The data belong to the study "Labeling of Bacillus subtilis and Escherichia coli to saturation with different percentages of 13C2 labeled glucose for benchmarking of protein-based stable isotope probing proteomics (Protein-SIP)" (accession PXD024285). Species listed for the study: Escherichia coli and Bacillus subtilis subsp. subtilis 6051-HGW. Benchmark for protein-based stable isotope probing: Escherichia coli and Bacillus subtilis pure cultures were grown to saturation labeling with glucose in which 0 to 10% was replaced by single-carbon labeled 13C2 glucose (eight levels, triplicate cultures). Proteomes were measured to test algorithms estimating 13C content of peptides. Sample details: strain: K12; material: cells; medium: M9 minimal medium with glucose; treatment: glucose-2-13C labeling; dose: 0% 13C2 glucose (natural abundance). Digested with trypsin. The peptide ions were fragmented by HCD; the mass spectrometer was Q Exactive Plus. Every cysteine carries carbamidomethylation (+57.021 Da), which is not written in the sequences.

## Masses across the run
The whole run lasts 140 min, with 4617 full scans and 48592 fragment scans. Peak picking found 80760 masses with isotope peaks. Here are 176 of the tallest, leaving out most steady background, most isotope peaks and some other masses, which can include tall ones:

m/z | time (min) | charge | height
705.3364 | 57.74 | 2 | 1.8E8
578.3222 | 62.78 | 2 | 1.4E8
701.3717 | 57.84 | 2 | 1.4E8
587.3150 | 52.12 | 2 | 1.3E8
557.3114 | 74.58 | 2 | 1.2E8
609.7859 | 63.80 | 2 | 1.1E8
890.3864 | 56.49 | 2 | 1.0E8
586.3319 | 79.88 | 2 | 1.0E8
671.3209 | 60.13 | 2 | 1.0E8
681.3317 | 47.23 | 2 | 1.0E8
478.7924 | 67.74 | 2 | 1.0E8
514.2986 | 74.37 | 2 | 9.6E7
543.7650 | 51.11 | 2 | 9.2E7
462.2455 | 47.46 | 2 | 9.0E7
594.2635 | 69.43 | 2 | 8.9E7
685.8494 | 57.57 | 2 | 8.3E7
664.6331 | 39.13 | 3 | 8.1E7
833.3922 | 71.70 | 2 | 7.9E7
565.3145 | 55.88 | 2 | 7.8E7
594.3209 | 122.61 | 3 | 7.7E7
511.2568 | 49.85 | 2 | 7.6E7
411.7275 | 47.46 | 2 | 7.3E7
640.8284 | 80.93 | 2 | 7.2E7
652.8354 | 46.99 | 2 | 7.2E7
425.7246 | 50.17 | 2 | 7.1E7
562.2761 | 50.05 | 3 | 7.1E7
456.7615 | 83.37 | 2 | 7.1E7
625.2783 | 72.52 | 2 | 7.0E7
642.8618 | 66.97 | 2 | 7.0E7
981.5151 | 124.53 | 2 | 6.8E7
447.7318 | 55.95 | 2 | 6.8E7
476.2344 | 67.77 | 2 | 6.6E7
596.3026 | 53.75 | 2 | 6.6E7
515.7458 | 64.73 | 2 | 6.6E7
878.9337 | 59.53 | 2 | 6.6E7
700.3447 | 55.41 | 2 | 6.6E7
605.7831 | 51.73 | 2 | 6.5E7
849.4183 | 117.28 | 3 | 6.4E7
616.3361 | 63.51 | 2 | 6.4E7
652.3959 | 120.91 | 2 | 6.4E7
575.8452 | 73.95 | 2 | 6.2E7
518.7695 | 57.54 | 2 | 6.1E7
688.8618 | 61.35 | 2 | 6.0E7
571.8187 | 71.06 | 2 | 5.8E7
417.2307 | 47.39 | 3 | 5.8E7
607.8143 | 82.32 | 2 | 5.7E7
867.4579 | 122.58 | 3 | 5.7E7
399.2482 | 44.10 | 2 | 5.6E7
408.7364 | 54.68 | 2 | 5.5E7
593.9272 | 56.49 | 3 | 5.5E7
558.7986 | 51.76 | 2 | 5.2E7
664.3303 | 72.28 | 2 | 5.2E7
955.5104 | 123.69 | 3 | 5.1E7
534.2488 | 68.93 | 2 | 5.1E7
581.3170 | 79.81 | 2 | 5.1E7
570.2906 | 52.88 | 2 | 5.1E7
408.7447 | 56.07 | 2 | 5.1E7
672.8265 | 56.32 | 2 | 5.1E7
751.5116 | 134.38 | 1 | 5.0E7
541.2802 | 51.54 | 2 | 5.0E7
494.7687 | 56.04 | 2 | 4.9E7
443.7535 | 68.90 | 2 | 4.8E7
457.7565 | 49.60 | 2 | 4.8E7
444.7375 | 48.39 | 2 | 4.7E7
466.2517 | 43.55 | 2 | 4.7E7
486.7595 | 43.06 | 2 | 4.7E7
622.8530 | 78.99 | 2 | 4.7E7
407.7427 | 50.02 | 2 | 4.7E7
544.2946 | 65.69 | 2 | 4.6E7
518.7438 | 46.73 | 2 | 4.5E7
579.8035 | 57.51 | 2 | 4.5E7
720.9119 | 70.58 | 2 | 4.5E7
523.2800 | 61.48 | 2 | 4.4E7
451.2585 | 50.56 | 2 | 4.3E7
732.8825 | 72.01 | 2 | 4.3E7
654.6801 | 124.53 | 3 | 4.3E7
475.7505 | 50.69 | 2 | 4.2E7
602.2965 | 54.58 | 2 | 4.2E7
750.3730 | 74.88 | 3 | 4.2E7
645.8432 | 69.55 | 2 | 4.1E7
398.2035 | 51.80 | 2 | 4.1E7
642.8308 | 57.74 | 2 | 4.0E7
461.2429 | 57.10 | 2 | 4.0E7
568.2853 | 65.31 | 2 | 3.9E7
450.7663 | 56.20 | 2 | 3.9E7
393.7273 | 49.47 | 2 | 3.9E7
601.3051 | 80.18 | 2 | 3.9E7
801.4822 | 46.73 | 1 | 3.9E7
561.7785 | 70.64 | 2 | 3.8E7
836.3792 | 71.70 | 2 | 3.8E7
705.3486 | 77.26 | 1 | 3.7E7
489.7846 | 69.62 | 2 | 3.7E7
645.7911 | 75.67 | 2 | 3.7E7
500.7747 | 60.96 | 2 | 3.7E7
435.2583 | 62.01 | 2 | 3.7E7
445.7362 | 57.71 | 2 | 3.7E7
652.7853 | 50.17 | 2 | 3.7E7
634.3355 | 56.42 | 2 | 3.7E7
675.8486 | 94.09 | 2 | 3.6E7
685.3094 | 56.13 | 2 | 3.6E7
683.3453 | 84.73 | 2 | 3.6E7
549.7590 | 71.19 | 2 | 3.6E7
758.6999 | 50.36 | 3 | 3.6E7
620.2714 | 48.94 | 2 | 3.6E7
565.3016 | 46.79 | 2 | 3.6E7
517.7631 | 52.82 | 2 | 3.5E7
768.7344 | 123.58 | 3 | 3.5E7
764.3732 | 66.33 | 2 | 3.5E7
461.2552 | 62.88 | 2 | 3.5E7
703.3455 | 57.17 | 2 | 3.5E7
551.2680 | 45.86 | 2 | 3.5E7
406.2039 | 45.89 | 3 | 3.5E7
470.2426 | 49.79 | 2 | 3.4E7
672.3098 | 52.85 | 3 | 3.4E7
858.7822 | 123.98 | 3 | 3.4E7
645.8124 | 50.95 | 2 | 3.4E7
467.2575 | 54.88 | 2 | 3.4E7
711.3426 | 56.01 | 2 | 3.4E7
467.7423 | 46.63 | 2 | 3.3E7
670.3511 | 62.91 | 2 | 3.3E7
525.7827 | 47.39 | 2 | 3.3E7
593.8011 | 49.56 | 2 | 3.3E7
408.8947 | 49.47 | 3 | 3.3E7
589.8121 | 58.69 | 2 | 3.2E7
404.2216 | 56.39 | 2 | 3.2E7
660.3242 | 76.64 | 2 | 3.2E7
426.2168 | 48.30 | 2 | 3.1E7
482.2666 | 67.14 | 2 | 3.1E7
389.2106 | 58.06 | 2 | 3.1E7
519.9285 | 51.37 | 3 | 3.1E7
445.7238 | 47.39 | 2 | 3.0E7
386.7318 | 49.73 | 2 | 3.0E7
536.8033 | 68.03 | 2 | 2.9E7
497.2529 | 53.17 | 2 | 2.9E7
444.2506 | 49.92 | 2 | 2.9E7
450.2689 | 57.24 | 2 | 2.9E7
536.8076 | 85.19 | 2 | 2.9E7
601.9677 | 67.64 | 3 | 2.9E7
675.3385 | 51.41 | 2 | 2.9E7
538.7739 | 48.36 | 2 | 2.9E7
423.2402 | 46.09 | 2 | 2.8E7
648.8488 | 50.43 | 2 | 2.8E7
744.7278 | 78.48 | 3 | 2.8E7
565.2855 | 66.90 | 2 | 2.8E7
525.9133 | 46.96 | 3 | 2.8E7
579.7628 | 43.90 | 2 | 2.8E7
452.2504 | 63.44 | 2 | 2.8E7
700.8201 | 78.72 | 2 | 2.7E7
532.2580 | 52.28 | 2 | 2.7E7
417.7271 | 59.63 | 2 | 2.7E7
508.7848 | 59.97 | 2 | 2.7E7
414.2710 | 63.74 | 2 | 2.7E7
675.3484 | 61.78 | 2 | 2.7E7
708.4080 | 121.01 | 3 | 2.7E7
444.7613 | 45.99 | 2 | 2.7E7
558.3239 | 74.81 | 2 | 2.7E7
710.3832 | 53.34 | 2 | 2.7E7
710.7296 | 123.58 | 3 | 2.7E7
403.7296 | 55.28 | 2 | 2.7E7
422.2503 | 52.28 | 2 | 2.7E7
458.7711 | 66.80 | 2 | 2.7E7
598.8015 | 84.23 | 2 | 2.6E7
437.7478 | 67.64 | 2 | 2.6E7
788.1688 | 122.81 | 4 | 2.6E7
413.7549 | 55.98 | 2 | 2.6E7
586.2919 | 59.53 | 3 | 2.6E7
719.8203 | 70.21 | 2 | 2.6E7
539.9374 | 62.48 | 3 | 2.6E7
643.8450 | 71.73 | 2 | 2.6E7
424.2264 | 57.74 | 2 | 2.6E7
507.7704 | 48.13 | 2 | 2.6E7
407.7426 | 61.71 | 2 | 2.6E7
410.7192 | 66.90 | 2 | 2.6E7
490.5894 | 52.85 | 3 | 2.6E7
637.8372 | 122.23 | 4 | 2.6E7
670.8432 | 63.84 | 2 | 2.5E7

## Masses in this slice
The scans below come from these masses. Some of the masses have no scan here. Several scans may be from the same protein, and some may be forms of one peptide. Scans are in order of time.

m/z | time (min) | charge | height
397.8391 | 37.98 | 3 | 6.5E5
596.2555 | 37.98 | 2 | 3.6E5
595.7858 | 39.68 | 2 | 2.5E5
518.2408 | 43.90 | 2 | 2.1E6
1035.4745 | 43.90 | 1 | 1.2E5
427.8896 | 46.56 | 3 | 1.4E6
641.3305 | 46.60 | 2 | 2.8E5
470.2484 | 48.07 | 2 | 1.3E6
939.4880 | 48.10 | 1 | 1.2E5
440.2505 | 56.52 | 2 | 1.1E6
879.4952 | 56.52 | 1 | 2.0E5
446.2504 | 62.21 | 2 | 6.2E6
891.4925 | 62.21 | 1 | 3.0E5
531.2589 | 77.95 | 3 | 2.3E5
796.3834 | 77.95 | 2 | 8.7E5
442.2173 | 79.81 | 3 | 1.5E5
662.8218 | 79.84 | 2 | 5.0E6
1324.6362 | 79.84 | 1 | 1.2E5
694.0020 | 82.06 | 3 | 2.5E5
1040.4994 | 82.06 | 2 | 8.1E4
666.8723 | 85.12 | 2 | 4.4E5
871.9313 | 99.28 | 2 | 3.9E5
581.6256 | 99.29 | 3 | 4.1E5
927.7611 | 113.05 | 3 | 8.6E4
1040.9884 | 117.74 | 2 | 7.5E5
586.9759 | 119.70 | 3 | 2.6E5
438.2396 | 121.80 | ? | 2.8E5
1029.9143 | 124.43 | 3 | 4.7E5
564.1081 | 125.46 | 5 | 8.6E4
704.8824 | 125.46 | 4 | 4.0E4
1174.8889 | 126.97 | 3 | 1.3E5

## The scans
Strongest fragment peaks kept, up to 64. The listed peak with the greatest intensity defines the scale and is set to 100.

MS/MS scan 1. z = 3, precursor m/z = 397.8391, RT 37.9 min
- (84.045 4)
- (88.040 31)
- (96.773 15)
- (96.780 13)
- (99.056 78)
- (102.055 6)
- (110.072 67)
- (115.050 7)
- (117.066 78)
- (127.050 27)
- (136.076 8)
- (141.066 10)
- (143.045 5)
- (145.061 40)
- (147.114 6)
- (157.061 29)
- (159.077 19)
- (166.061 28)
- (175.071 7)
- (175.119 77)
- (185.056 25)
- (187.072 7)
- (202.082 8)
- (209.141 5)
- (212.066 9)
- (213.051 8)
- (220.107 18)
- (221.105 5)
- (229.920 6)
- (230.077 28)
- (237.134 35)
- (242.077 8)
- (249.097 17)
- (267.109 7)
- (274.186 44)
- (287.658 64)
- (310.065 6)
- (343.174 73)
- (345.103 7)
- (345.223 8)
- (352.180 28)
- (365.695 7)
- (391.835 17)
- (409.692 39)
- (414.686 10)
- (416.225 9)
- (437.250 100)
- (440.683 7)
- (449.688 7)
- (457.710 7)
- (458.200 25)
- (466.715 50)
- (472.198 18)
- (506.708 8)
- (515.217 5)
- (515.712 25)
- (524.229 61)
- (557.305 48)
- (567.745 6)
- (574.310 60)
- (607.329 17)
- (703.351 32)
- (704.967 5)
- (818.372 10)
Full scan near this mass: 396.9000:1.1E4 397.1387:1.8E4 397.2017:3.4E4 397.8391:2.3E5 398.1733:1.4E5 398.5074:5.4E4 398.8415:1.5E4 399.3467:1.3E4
Identified fragments: 84.045 [E-18 immonium], 88.040 [D immonium], 102.055 [E immonium], 110.072 [H immonium], 117.066 [a2], 127.050 [b2-18], 136.076 [Y immonium], 145.061 [b2], 175.119 [y1], 202.082 [internal DN-28], 230.077 [internal DN], 242.077 [b3-18], 249.097 [internal EH-18], 267.109 [internal EH], 274.186 [y2], 287.658 [y4(2+)], 343.174 [y5-18(2+)], 345.103 [internal DND], 352.180 [y5(2+)], 391.835 [p-18(3+)], 409.692 [y6(2+)], 437.250 [y3], 457.710 [y7-18(2+)], 458.200 [y7-17(2+)], 466.715 [y7(2+)], 515.217 [y8-18(2+)], 515.712 [y8-17(2+)], 524.229 [y8(2+)], 567.745 [y9(2+)], 574.310 [y4], 703.351 [y5], 818.372 [y6]
Putative peptide: GSDNDEHYVR 0.99

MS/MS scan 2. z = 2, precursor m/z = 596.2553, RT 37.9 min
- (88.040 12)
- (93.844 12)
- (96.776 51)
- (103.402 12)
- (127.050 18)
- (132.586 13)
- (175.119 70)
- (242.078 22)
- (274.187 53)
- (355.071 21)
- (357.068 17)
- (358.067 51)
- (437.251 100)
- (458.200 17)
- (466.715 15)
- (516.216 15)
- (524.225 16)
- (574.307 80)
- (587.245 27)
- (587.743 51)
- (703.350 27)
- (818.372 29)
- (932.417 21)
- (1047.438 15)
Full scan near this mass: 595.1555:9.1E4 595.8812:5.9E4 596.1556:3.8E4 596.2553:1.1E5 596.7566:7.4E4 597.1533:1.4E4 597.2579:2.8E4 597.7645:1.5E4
The same neutral mass as scan 1, in a different charge state and at about the same time. Shared peaks include that scan's y1, y2, y3, y4, y5, y6, y7(2+) and y8(2+).
Identified fragments: 88.040 [D immonium], 127.050 [b2-18], 175.119 [y1], 242.078 [b3-18], 274.187 [y2], 437.251 [y3], 458.200 [y7-17(2+)], 466.715 [y7(2+)], 524.225 [y8(2+)], 574.307 [y4], 587.245 [p-18(2+)], 587.743 [p-17(2+)], 703.350 [y5], 818.372 [y6], 932.417 [y7], 1047.438 [y8]
Putative peptide: GSDNDEHYVR 0.99

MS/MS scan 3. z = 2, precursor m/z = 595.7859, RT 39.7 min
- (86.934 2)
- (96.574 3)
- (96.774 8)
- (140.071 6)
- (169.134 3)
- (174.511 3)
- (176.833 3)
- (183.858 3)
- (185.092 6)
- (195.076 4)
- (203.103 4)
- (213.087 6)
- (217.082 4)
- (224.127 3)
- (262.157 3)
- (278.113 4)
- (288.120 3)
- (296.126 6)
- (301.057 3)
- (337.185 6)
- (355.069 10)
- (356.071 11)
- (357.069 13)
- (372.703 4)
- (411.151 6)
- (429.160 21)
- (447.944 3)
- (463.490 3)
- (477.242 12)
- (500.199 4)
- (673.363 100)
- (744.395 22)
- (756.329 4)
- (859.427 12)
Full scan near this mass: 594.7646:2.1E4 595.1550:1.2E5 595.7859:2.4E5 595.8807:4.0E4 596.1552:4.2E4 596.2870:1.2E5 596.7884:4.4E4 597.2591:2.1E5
Identified fragments: 203.103 [a2], 213.087 [b2-18], 217.082 [internal TD], 288.120 [internal TDA], 337.185 [y6(2+)], 372.703 [y7(2+)], 429.160 [b4-18], 477.242 [y4], 500.199 [b5-18], 673.363 [y6], 744.395 [y7], 859.427 [y8]
Putative peptide: ETTDAPVTNSR 0.90

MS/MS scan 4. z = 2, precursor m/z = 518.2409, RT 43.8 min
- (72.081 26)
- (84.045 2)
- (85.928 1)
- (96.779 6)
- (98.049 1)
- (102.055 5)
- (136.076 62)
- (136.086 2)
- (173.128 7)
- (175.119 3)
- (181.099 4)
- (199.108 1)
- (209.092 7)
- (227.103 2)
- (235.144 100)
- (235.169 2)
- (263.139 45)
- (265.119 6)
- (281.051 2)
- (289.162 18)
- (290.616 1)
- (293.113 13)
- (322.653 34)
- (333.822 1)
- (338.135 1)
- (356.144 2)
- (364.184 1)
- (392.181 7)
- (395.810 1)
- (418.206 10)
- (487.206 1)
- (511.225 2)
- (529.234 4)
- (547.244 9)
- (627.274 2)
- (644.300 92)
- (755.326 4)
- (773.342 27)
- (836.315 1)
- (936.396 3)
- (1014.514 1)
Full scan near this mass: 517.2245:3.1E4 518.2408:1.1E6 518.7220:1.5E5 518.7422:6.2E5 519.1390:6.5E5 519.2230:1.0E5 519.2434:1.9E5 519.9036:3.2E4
Identified fragments: 72.081 [V immonium], 84.045 [E-18 immonium], 102.055 [E immonium], 136.076 [Y immonium], 175.119 [y1], 199.108 [internal EP-28], 209.092 [internal EP-18], 227.103 [internal EP], 235.144 [a2], 263.139 [b2], 265.119 [y5-18(2+)], 289.162 [y3], 293.113 [internal YE], 322.653 [y6(2+)], 338.135 [internal EPE-18], 356.144 [internal EPE], 364.184 [a3], 392.181 [b3], 418.206 [y4], 529.234 [y5-18], 547.244 [y5], 627.274 [y6-17], 644.300 [y6], 755.326 [y7-18], 773.342 [y7]
Putative peptide: VYEPEEGGR 0.99

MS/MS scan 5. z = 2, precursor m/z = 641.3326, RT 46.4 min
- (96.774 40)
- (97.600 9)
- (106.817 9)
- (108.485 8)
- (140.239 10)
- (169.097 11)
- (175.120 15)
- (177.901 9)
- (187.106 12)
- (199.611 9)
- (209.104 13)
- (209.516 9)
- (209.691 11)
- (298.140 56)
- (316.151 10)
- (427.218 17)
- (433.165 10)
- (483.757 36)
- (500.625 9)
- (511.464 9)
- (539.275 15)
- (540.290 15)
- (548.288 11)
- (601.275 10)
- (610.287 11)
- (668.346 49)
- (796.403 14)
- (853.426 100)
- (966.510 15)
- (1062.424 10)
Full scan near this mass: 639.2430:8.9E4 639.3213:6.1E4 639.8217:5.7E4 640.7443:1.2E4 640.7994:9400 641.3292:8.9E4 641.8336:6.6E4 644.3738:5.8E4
Identified fragments: 169.097 [b2-18], 175.120 [y1], 187.106 [b2], 209.104 [internal AH], 298.140 [b3-18], 316.151 [b3], 427.218 [y8(2+)], 483.757 [y9(2+)], 539.275 [y10-18(2+)], 540.290 [y4], 548.288 [y10(2+)], 668.346 [y6], 796.403 [y7], 853.426 [y8], 966.510 [y9]
Putative peptide: VSELGQGAHVER 0.99

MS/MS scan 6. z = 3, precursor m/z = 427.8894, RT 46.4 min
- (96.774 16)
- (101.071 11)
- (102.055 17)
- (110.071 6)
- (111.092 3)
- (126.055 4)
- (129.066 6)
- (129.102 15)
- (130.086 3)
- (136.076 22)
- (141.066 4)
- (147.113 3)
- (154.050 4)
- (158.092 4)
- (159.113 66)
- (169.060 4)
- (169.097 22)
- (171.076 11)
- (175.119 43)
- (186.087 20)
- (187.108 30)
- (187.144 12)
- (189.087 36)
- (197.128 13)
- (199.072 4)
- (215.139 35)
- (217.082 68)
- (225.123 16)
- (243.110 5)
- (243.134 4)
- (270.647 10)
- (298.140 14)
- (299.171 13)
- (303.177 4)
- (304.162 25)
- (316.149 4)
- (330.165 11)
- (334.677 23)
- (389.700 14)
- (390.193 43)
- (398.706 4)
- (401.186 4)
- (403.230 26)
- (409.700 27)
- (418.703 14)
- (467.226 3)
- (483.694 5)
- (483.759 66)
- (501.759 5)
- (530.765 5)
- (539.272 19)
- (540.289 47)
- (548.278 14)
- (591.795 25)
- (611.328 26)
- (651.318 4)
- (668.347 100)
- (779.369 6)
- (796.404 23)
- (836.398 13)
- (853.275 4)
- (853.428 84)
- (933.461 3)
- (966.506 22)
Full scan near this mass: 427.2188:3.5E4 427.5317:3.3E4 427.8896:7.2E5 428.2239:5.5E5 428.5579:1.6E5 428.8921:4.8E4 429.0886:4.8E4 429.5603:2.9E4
Same neutral mass as scan 5, in a different charge state and at about the same time. The peaks in common include scan 5's y1, y4, y6, y7, y8, y9, y9(2+) and y10(2+).
Identified fragments: 101.071 [Q immonium], 102.055 [E immonium], 110.071 [H immonium], 129.066 [internal GA], 158.092 [y1-17], 159.113 [a2], 169.097 [b2-18], 175.119 [y1], 186.087 [internal GQ], 187.108 [b2], 189.087 [internal SE-28], 199.072 [internal SE-18], 215.139 [internal EL-28], 217.082 [internal SE], 225.123 [internal EL-18], 243.110 [internal GQG], 243.134 [internal EL], 270.647 [y4(2+)], 298.140 [b3-18], 299.171 [internal LGQ], 304.162 [y2], 316.149 [b3], 330.165 [internal SEL], 334.677 [y6(2+)], 389.700 [y7-18(2+)], 390.193 [y7-17(2+)], 398.706 [y7(2+)], 403.230 [y3], 418.703 [y8-17(2+)], 483.759 [y9(2+)], 539.272 [y10-18(2+)], 540.289 [y4], 548.278 [y10(2+)], 591.795 [y11(2+)], 611.328 [y5], 651.318 [y6-17], 668.347 [y6], 779.369 [y7-17], 796.404 [y7], 836.398 [y8-17], 853.428 [y8], 966.506 [y9]
Putative peptide: VSELGQGAHVER 0.99

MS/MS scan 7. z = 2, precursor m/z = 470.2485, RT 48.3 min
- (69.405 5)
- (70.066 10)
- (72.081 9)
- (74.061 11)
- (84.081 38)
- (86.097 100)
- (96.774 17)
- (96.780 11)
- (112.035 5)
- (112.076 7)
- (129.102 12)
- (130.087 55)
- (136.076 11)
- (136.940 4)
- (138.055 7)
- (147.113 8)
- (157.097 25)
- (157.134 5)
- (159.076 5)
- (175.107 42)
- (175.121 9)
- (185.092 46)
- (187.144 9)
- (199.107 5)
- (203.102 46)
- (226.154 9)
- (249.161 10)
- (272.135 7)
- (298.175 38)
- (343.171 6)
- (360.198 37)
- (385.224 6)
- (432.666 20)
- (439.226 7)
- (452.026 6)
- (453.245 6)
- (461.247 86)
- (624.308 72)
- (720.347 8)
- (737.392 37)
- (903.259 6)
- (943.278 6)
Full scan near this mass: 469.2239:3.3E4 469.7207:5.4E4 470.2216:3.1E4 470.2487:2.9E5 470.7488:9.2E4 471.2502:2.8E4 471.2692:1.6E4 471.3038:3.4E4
Identified fragments: 74.061 [a1], 86.097 [L/I immonium], 136.076 [Y immonium], 175.107 [a2], 175.121 [y1], 185.092 [b2-18], 203.102 [b2], 272.135 [y2-17], 298.175 [b3-18], 343.171 [y3-17], 360.198 [y3], 461.247 [y4], 624.308 [y5], 737.392 [y6]
Putative peptide: TTLYTANR 0.99

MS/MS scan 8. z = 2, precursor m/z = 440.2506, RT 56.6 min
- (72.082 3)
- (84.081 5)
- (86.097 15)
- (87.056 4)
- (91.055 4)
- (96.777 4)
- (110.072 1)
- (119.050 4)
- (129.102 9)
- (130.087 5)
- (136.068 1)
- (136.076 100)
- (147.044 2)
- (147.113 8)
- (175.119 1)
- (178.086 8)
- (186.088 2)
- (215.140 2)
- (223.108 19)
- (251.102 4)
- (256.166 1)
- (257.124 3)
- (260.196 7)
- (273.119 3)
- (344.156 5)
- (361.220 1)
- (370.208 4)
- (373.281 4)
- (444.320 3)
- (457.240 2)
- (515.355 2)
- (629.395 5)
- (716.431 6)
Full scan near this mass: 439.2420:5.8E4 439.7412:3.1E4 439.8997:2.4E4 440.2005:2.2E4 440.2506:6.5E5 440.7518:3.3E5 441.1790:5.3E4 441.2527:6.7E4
Identified fragments: 84.081 [K-17 immonium], 86.097 [L/I immonium], 87.056 [N immonium], 129.102 [y1-18], 130.087 [y1-17], 136.076 [Y immonium], 147.113 [y1], 186.088 [internal NA], 223.108 [a2], 251.102 [b2], 256.166 [internal AAI], 257.124 [internal NAA], 260.196 [y2], 273.119 [internal SNA], 344.156 [internal SNAA], 370.208 [internal NAAI], 373.281 [y3], 444.320 [y4], 515.355 [y5], 629.395 [y6], 716.431 [y7]
Putative peptide: YSNAAILK 0.99

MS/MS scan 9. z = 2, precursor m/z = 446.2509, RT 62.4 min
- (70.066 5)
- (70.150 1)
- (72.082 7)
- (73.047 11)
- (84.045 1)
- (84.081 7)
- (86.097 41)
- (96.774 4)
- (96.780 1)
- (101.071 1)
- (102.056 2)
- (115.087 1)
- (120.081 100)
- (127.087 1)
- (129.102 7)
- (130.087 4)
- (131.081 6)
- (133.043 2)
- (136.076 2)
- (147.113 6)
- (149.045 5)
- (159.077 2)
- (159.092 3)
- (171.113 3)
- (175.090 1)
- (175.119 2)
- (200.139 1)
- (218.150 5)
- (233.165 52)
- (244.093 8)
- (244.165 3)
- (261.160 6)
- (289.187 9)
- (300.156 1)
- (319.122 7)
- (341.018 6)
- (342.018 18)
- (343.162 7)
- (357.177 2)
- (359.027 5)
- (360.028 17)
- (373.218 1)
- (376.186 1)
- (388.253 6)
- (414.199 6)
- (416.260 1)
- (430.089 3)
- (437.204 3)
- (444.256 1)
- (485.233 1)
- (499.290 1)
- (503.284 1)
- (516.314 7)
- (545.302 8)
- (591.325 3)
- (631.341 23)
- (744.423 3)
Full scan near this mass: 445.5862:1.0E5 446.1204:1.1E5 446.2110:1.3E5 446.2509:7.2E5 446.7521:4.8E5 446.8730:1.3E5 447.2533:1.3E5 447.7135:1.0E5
Identified fragments: 72.082 [V immonium], 84.045 [Q-17 immonium], 84.081 [K-17 immonium], 86.097 [L/I immonium], 101.071 [Q immonium], 120.081 [F immonium], 129.102 [y1-18], 130.087 [y1-17], 147.113 [y1], 171.113 [internal VA], 200.139 [y2-18], 218.150 [y2], 233.165 [a2], 244.093 [internal DQ], 261.160 [b2], 289.187 [y3], 343.162 [internal DQV], 357.177 [internal LDQ], 376.186 [b3], 388.253 [y4], 414.199 [internal DQVA], 499.290 [y5-17], 516.314 [y5], 631.341 [y6], 744.423 [y7]
Putative peptide: FLDQVAAK 0.99

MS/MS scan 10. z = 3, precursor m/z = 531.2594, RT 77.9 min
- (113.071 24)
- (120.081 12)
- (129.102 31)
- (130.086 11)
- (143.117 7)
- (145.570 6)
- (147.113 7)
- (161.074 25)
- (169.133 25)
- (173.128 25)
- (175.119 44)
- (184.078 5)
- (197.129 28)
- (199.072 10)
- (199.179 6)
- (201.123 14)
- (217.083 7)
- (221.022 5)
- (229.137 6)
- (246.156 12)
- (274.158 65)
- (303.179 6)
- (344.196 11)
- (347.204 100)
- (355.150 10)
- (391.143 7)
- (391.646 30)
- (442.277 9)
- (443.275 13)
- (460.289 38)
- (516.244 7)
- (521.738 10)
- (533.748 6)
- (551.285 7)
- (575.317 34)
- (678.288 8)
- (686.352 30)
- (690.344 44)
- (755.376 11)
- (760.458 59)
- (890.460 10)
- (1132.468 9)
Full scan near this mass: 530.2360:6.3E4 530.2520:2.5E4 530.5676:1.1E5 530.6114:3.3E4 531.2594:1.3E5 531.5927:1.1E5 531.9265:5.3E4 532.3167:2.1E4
Identified fragments: 120.081 [F immonium], 169.133 [a2], 175.119 [y1], 197.129 [b2], 199.072 [internal SE-18], 217.083 [internal SE], 246.156 [y2], 344.196 [internal PVF], 347.204 [y3], 442.277 [y4-18], 460.289 [y4], 575.317 [y5], 686.352 [b7], 690.344 [y6], 755.376 [b8-18]
Putative peptide: VPVFAGDSEDDITAR 0.99

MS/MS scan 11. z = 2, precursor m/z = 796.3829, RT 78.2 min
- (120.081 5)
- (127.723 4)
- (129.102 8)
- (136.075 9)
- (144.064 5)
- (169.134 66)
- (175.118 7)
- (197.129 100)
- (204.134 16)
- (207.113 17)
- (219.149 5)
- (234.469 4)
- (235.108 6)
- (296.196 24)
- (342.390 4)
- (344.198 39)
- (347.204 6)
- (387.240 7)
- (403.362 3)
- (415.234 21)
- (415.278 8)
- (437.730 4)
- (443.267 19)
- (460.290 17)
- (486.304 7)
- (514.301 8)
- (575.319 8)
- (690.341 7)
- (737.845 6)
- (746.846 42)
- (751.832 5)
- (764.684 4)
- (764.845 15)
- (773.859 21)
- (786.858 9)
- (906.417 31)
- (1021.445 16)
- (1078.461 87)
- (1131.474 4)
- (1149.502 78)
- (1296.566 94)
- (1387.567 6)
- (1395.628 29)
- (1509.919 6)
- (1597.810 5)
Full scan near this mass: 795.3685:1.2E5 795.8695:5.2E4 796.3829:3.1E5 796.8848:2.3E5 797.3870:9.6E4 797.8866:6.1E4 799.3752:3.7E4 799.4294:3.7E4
Same neutral mass as scan 10, at another charge and at about the same time. The peaks in common include that scan's b2, y1, y3, y4, y5 and y6.
Identified fragments: 120.081 [F immonium], 169.134 [a2], 175.118 [y1], 197.129 [b2], 296.196 [b3], 344.198 [internal PVF], 347.204 [y3], 415.234 [internal PVFA], 443.267 [b4], 460.290 [y4], 486.304 [a5], 514.301 [b5], 575.319 [y5], 690.341 [y6], 737.845 [y14-18(2+)], 746.846 [y14(2+)], 906.417 [y8], 1021.445 [y9], 1078.461 [y10], 1131.474 [y11-18], 1149.502 [y11], 1296.566 [y12], 1395.628 [y13]
Putative peptide: VPVFAGDSEDDITAR 0.99

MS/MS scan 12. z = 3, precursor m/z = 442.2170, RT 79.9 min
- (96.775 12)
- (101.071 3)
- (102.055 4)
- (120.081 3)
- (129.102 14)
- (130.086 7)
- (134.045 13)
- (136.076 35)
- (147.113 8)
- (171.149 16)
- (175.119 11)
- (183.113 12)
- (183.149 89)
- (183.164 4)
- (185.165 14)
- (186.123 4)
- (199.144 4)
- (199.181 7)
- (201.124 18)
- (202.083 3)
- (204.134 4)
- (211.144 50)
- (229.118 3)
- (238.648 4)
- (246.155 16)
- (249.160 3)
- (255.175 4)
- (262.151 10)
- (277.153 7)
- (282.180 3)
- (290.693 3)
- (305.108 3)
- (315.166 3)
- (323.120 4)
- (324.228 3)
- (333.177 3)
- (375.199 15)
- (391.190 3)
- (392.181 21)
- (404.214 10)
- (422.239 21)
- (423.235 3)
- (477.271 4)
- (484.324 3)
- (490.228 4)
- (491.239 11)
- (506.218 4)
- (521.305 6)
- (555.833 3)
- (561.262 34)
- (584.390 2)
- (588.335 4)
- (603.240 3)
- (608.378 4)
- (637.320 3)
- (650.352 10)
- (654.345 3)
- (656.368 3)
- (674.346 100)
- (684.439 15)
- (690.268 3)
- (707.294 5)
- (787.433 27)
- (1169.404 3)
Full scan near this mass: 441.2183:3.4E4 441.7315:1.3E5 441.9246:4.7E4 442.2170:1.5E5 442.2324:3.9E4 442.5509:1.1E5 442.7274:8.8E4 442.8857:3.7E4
Identified fragments: 102.055 [E immonium], 136.076 [Y immonium], 175.119 [y1], 249.160 [a2], 262.151 [y2], 277.153 [b2], 391.190 [y3], 392.181 [b3], 506.218 [y4], 603.240 [y5-17], 690.268 [y6-17], 707.294 [y6]
Putative peptide: YLDLISNDESR 0.90

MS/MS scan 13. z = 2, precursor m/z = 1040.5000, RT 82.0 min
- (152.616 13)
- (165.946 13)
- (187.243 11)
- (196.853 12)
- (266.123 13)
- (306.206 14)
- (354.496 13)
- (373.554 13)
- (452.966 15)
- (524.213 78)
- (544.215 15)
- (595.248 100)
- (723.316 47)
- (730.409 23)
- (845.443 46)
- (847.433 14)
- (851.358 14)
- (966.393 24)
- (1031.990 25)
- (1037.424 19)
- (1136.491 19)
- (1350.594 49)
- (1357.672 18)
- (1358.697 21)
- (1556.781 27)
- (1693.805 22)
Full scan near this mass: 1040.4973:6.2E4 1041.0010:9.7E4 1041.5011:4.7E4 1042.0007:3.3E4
Identified fragments: 266.123 [internal QH], 524.213 [b4], 595.248 [b5], 723.316 [b6], 730.409 [y6], 845.443 [y7], 847.433 [y16(2+)], 851.358 [b8], 966.393 [b9], 1031.990 [p-17(2+)], 1037.424 [b10], 1136.491 [b11], 1350.594 [b13], 1357.672 [y13], 1556.781 [y15]
Putative peptide: [Acetyl]-SEQHAQGADAVVDLNNELK 0.99

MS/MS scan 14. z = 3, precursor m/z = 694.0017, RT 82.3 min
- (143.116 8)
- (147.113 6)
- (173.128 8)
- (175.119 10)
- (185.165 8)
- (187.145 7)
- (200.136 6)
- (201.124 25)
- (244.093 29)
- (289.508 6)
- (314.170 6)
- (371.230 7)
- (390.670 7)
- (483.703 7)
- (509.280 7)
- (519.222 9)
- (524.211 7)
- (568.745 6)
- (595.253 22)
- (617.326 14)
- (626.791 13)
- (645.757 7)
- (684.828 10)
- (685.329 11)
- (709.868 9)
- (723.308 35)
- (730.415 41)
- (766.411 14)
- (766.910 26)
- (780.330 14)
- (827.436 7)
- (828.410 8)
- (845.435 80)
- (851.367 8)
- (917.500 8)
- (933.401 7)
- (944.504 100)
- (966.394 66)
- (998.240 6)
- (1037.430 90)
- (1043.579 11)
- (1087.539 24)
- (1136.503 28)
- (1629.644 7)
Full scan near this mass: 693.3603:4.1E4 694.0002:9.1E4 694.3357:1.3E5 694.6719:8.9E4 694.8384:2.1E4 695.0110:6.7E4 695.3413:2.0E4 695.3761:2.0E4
The same neutral mass as scan 13, in a different charge state and at about the same time. The peaks in common include that scan's b5, b6, b8, b9, b10, b11, y6 and y7.
Identified fragments: 147.113 [y1], 244.093 [internal NE], 314.170 [internal VVD], 371.230 [y3-18], 390.670 [b7(2+)], 483.703 [b9(2+)], 519.222 [b10(2+)], 524.211 [b4], 568.745 [b11(2+)], 595.253 [b5], 617.326 [y5], 723.308 [b6], 730.415 [y6], 780.330 [b7], 827.436 [y7-18], 828.410 [y7-17], 845.435 [y7], 851.367 [b8], 944.504 [y8], 966.394 [b9], 1037.430 [b10], 1043.579 [y9], 1136.503 [b11]
Putative peptide: [Acetyl]-SEQHAQGADAVVDLNNELK 0.99

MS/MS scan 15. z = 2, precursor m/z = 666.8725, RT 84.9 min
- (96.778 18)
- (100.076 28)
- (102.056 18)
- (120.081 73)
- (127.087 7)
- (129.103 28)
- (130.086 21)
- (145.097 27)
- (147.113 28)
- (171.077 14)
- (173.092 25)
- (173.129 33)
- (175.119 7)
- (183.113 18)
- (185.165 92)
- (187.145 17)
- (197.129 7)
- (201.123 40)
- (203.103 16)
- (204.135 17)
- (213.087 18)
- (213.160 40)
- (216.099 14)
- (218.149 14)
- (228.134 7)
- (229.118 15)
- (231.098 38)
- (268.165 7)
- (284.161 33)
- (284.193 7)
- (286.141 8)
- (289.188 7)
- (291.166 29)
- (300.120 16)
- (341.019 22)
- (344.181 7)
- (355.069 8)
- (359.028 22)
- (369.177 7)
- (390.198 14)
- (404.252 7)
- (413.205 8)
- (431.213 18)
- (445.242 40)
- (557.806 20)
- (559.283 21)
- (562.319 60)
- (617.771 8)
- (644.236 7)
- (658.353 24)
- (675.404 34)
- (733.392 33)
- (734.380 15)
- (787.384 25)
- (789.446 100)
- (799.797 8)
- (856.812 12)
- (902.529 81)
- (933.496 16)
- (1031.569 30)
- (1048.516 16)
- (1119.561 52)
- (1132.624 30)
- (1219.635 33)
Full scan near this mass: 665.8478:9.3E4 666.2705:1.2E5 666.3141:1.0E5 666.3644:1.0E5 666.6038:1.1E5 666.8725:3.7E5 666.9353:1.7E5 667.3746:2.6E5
Identified fragments: 102.056 [E immonium], 129.103 [y1-18], 130.086 [y1-17], 147.113 [y1], 173.129 [a2], 183.113 [b2-18], 201.123 [b2], 203.103 [internal TE-28], 204.135 [y2], 213.087 [internal TE-18], 228.134 [internal IN], 231.098 [internal TE], 284.161 [b3-18], 291.166 [y3], 344.181 [internal TEI], 404.252 [y4], 413.205 [b4-18], 431.213 [b4], 557.806 [y11-18(2+)], 562.319 [y6], 675.404 [y7], 789.446 [y8], 902.529 [y9], 1031.569 [y10], 1132.624 [y11]
Putative peptide: ISTEINLGTLSGK 0.99
Probably co-isolated: IGDGDQFSSGFVEVNPNSK/3 at m/z 666.31, with 286.141 [b3], 445.242 [y4], 559.283 [y5], 658.353 [y6]

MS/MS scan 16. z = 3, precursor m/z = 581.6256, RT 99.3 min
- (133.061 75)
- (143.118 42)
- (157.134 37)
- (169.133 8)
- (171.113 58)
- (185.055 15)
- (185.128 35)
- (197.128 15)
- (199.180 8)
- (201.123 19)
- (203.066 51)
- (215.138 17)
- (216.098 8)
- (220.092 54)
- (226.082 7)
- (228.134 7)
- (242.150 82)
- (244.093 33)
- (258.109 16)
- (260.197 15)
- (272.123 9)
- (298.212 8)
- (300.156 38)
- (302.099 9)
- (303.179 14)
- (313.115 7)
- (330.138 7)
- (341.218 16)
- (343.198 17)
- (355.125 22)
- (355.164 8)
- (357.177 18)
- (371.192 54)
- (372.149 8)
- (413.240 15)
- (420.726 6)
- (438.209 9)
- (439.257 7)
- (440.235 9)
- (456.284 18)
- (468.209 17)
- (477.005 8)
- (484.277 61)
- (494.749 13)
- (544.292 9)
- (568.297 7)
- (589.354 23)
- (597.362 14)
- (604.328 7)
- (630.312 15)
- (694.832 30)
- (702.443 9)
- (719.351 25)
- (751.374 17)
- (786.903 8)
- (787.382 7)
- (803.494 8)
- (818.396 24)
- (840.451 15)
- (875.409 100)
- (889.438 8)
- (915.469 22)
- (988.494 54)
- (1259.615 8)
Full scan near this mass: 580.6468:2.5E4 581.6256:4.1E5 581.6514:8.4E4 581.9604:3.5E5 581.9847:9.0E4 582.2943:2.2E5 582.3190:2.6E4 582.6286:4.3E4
Identified fragments: 133.061 [y1], 157.134 [a2], 185.128 [b2], 203.066 [y2-17], 220.092 [y2], 258.109 [internal ADA], 298.212 [internal ALI], 300.156 [b3], 330.138 [y3-18], 341.218 [internal LIN], 343.198 [a4], 357.177 [internal INE], 371.192 [b4], 372.149 [internal QQD], 413.240 [internal DALI], 456.284 [a5], 484.277 [b5], 597.362 [b6], 840.451 [b8]
Putative peptide: IADALINEAQQDLQSN 0.99
Probably co-isolated: VAALEGDVLGSYQHGAR/3 at m/z 581.63, with 171.113 [b2], 242.150 [b3], 303.179 [y3], 440.235 [y4], 568.297 [y5], 818.396 [y7], 875.409 [y8], 988.494 [y9], 1259.615 [y12]

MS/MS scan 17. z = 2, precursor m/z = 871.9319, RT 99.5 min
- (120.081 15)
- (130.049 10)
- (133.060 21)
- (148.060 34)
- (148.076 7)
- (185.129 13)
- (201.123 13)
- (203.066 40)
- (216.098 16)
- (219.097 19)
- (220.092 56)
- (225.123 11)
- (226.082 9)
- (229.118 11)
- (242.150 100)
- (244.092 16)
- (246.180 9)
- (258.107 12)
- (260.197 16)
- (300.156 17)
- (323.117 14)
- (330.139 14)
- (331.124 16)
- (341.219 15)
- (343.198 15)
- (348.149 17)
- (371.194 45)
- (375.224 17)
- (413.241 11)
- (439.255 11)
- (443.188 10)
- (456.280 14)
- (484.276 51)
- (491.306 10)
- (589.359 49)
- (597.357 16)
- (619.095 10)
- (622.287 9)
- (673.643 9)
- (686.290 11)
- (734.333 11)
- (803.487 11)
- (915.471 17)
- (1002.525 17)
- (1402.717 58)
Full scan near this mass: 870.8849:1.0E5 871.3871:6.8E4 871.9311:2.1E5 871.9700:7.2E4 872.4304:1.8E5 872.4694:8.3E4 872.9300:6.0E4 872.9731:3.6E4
Same neutral mass as scan 16, in a different charge state and at about the same time. Shared peaks include that scan's b2, b3, b4, b5, b6, y1 and y2.
Identified fragments: 133.060 [y1], 185.129 [b2], 203.066 [y2-17], 220.092 [y2], 258.107 [internal ADA], 300.156 [b3], 330.139 [y3-18], 331.124 [y3-17], 343.198 [a4], 348.149 [y3], 371.194 [b4], 413.241 [internal DALI], 443.188 [internal NEAQ], 456.280 [a5], 484.276 [b5], 597.357 [b6]
Putative peptide: IADALINEAQQDLQSN 0.99
Probably co-isolated: IQVGANDNQTITIDLK/2 at m/z 871.97, with 242.150 [b2], 260.197 [y2], 341.219 [b3], 375.224 [y3], 589.359 [y5], 803.487 [y7], 1402.717 [y13]

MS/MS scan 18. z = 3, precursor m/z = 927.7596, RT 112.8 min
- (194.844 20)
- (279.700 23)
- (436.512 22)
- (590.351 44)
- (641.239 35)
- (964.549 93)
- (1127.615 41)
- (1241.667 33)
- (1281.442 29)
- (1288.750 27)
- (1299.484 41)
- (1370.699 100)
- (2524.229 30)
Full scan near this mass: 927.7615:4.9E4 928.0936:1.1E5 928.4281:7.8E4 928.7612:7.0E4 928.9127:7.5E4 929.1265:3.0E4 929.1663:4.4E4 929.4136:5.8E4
Identified fragments: 590.351 [y6], 641.239 [b13-17(2+)], 964.549 [y9], 1127.615 [y10], 1241.667 [y11], 1370.699 [y12]
Putative peptide: SDNTSEHNNNGAGIENYNFITTAGLK 0.60

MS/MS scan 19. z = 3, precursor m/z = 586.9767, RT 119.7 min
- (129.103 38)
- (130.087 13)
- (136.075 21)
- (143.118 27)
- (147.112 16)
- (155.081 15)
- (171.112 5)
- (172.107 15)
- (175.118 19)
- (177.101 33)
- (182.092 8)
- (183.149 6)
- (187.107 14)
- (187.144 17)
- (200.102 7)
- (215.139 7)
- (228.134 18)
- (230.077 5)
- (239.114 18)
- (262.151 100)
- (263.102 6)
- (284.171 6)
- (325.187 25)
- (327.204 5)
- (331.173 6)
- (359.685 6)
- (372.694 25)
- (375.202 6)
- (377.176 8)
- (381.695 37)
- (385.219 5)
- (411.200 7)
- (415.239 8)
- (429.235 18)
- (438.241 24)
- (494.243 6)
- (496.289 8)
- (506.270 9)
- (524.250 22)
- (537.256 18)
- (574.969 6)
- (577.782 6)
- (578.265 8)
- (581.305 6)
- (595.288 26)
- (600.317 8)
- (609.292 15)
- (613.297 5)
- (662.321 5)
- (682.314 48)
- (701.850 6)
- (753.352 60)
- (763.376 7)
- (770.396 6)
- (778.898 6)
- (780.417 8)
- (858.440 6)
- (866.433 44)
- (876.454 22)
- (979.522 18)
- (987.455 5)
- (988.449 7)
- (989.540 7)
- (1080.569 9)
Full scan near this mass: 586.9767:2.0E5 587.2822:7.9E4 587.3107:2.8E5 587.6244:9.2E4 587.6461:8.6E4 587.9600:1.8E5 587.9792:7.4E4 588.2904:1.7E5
Identified fragments: 143.118 [internal GI-28], 171.112 [internal GI], 172.107 [a2], 175.118 [y1], 182.092 [b2-18], 187.144 [internal TL-28], 200.102 [b2], 215.139 [internal TL], 239.114 [b3-18], 262.151 [y2], 263.102 [internal FD], 331.173 [b7-18(2+)], 377.176 [y3], 381.695 [b8-18(2+)], 411.200 [internal ATHT], 438.241 [b9-18(2+)], 524.250 [y4], 578.265 [y5-17], 581.305 [p-17(3+)], 595.288 [y5], 600.317 [y11-18(2+)], 662.321 [b7-17], 682.314 [y6], 753.352 [y7], 763.376 [b8-17], 780.417 [y15(2+)], 866.433 [y8], 876.454 [b9-17], 979.522 [y9], 989.540 [b10-17], 1080.569 [y10]
Putative peptide: QAGIATHTLIASAFDSR 0.99

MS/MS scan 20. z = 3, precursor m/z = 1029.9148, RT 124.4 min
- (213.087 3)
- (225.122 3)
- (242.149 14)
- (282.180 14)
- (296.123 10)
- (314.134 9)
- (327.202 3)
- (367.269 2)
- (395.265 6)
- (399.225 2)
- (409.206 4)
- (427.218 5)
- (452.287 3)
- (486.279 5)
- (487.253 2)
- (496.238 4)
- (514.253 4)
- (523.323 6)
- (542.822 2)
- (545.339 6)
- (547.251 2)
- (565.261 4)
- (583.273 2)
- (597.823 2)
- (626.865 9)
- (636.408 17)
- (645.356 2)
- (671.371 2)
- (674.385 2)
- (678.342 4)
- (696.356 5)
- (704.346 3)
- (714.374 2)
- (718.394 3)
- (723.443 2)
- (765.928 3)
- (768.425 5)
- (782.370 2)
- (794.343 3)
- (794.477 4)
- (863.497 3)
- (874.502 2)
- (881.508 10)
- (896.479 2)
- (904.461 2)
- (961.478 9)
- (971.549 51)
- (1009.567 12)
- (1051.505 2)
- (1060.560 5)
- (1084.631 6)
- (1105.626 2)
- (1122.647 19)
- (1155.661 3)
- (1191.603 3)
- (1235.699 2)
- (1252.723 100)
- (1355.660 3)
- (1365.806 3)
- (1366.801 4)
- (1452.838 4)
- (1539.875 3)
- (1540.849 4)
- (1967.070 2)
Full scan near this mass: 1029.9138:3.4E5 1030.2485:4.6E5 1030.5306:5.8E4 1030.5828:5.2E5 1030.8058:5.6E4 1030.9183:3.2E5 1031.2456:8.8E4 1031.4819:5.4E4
Identified fragments: 213.087 [internal PD], 225.122 [b2-17], 242.149 [b2], 282.180 [internal PIA], 296.123 [internal PDT-18], 314.134 [internal PDT], 395.265 [internal PIAI], 427.218 [internal LPDT], 452.287 [b4], 486.279 [y9(2+)], 514.253 [internal PDTLS], 523.323 [b5], 542.822 [y10(2+)], 545.339 [y5], 626.865 [y12(2+)], 636.408 [b6], 674.385 [y6], 723.443 [b7], 794.477 [b8], 863.497 [b9-18], 874.502 [y8], 881.508 [b9], 971.549 [y9], 1009.567 [b11], 1084.631 [y10], 1105.626 [b12-17], 1122.647 [b12], 1155.661 [y11], 1235.699 [y12-17], 1252.723 [y12], 1365.806 [y13], 1366.801 [y13+i], 1452.838 [y14], 1539.875 [y15]
Putative peptide: IQPIAISASGALPDTLSSLPALPSLEGLTVR 0.99

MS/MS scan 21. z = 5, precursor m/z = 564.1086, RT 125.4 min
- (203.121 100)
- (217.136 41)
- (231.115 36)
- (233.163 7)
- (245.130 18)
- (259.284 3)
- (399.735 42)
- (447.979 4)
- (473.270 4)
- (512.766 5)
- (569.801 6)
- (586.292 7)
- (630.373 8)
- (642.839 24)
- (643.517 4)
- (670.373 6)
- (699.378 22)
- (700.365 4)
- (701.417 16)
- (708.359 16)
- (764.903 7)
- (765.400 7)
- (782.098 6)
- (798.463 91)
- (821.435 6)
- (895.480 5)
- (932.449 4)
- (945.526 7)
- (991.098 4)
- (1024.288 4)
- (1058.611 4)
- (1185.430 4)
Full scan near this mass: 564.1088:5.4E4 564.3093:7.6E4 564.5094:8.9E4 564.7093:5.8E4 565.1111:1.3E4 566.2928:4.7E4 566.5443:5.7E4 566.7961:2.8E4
Identified fragments: 203.121 [a2], 217.136 [internal ML-28], 231.115 [b2], 245.130 [internal ML], 399.735 [y7(2+)], 473.270 [y8(2+)], 630.373 [y5], 701.417 [y6], 798.463 [y7], 945.526 [y8], 1058.611 [y9]
Putative peptide: MVMLFTNSHTIRDVILFPAMRPVK 0.90

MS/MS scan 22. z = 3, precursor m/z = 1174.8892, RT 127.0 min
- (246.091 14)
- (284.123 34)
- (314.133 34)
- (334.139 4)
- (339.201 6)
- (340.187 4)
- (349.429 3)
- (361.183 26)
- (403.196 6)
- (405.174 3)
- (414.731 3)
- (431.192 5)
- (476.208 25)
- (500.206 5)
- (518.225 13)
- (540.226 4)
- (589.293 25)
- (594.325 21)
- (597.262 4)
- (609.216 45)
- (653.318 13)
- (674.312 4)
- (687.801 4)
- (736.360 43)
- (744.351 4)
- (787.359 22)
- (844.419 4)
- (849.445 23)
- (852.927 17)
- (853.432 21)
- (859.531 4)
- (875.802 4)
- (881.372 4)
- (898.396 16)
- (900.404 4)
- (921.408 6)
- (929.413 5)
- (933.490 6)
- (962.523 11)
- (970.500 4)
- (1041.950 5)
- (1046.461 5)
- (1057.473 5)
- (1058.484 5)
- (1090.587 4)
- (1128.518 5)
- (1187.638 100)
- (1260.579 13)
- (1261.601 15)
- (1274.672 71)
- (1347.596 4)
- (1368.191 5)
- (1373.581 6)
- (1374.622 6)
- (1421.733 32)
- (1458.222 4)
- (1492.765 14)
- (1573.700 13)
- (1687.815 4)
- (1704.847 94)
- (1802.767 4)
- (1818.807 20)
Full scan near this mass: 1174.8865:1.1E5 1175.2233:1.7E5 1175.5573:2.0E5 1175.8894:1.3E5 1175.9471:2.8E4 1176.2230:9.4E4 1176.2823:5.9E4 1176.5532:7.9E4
Identified fragments: 246.091 [b2], 284.123 [internal PDA], 314.133 [internal PES], 334.139 [internal DAF], 339.201 [internal PQL], 340.187 [internal PEI], 361.183 [y3], 403.196 [internal AFSP], 405.174 [internal FEQ], 431.192 [internal PDAF], 476.208 [y4], 518.225 [internal PDAFS], 540.226 [internal PESPE], 589.293 [y5], 594.325 [y10(2+)], 736.360 [y6], 744.351 [internal PEIFEQ], 844.419 [y15-17(2+)], 849.445 [y7], 852.927 [y15(2+)], 853.432 [y15(2+)+i], 881.372 [b8-17], 898.396 [b8], 962.523 [y8], 1090.587 [y9], 1187.638 [y10], 1274.672 [y11], 1421.733 [y12], 1492.765 [y13], 1687.815 [y15-17], 1704.847 [y15], 1818.807 [b16]
Putative peptide: NMPESPEIFEQAMSNLPDAFSPQLLFLDADR 0.99

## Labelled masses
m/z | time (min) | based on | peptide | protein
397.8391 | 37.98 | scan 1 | GSDNDEHYVR | ompP
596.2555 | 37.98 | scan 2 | GSDNDEHYVR | ompP
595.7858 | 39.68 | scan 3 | ETTDAPVTNSR | flgM
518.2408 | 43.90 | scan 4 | VYEPEEGGR | ompP
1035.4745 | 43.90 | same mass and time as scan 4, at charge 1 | VYEPEEGGR | ompP
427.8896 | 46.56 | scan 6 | VSELGQGAHVER | ilvH
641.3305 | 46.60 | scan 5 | VSELGQGAHVER | ilvH
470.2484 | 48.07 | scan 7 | TTLYTANR | yidA
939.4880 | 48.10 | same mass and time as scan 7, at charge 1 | TTLYTANR | yidA
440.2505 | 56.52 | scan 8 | YSNAAILK | ompP
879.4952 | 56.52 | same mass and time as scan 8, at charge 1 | YSNAAILK | ompP
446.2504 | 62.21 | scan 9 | FLDQVAAK | lysS
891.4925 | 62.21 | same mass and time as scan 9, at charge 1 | FLDQVAAK | lysS
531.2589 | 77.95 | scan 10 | VPVFAGDSEDDITAR | purN
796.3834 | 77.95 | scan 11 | VPVFAGDSEDDITAR | purN
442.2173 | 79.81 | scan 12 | YLDLISNDESR | lysS
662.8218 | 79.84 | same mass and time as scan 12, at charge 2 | YLDLISNDESR | lysS
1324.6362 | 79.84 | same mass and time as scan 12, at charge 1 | YLDLISNDESR | lysS
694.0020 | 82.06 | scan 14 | [Acetyl]-SEQHAQGADAVVDLNNELK | lysS
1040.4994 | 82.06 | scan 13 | [Acetyl]-SEQHAQGADAVVDLNNELK | lysS
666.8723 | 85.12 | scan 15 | ISTEINLGTLSGK | ompP
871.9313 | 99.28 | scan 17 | IADALINEAQQDLQSN | flgM
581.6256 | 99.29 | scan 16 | IADALINEAQQDLQSN | flgM
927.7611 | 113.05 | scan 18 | SDNTSEHNNNGAGIENYNFITTAGLK (uncertain) | ompP, if the peptide is right
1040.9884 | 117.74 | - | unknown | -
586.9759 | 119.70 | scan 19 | QAGIATHTLIASAFDSR | purN
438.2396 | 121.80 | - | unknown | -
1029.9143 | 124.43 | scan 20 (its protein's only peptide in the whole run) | IQPIAISASGALPDTLSSLPALPSLEGLTVR | cueO (rests on one peptide)
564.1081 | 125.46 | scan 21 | MVMLFTNSHTIRDVILFPAMRPVK | lysS
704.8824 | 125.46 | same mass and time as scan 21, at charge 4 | MVMLFTNSHTIRDVILFPAMRPVK | lysS
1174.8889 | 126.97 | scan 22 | NMPESPEIFEQAMSNLPDAFSPQLLFLDADR | rapZ

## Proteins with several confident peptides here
- Scans 1, 2, 4, 8 and 15: 4 peptides of Outer membrane protease OmpP (ompP, P34210). These scans cover residues 32-44, 49-57, 66-73 and 226-235 of its 315 residues. Scan 18 may belong here too.
- Scans 3, 16 and 17: 2 peptides of Negative regulator of flagellin synthesis (flgM, P0AEM4). These scans cover residues 19-29 and 82-97 of its 97 residues.
- Scans 9, 12, 13, 14 and 21: 4 peptides of Lysine--tRNA ligase (lysS, Q8XD57). These scans cover residues 2-20, 171-181, 440-447 and 482-505 of its 505 residues.
- Scans 10, 11 and 19: 2 peptides of Phosphoribosylglycinamide formyltransferase (purN, P08179). These scans cover residues 48-64 and 154-168 of its 212 residues.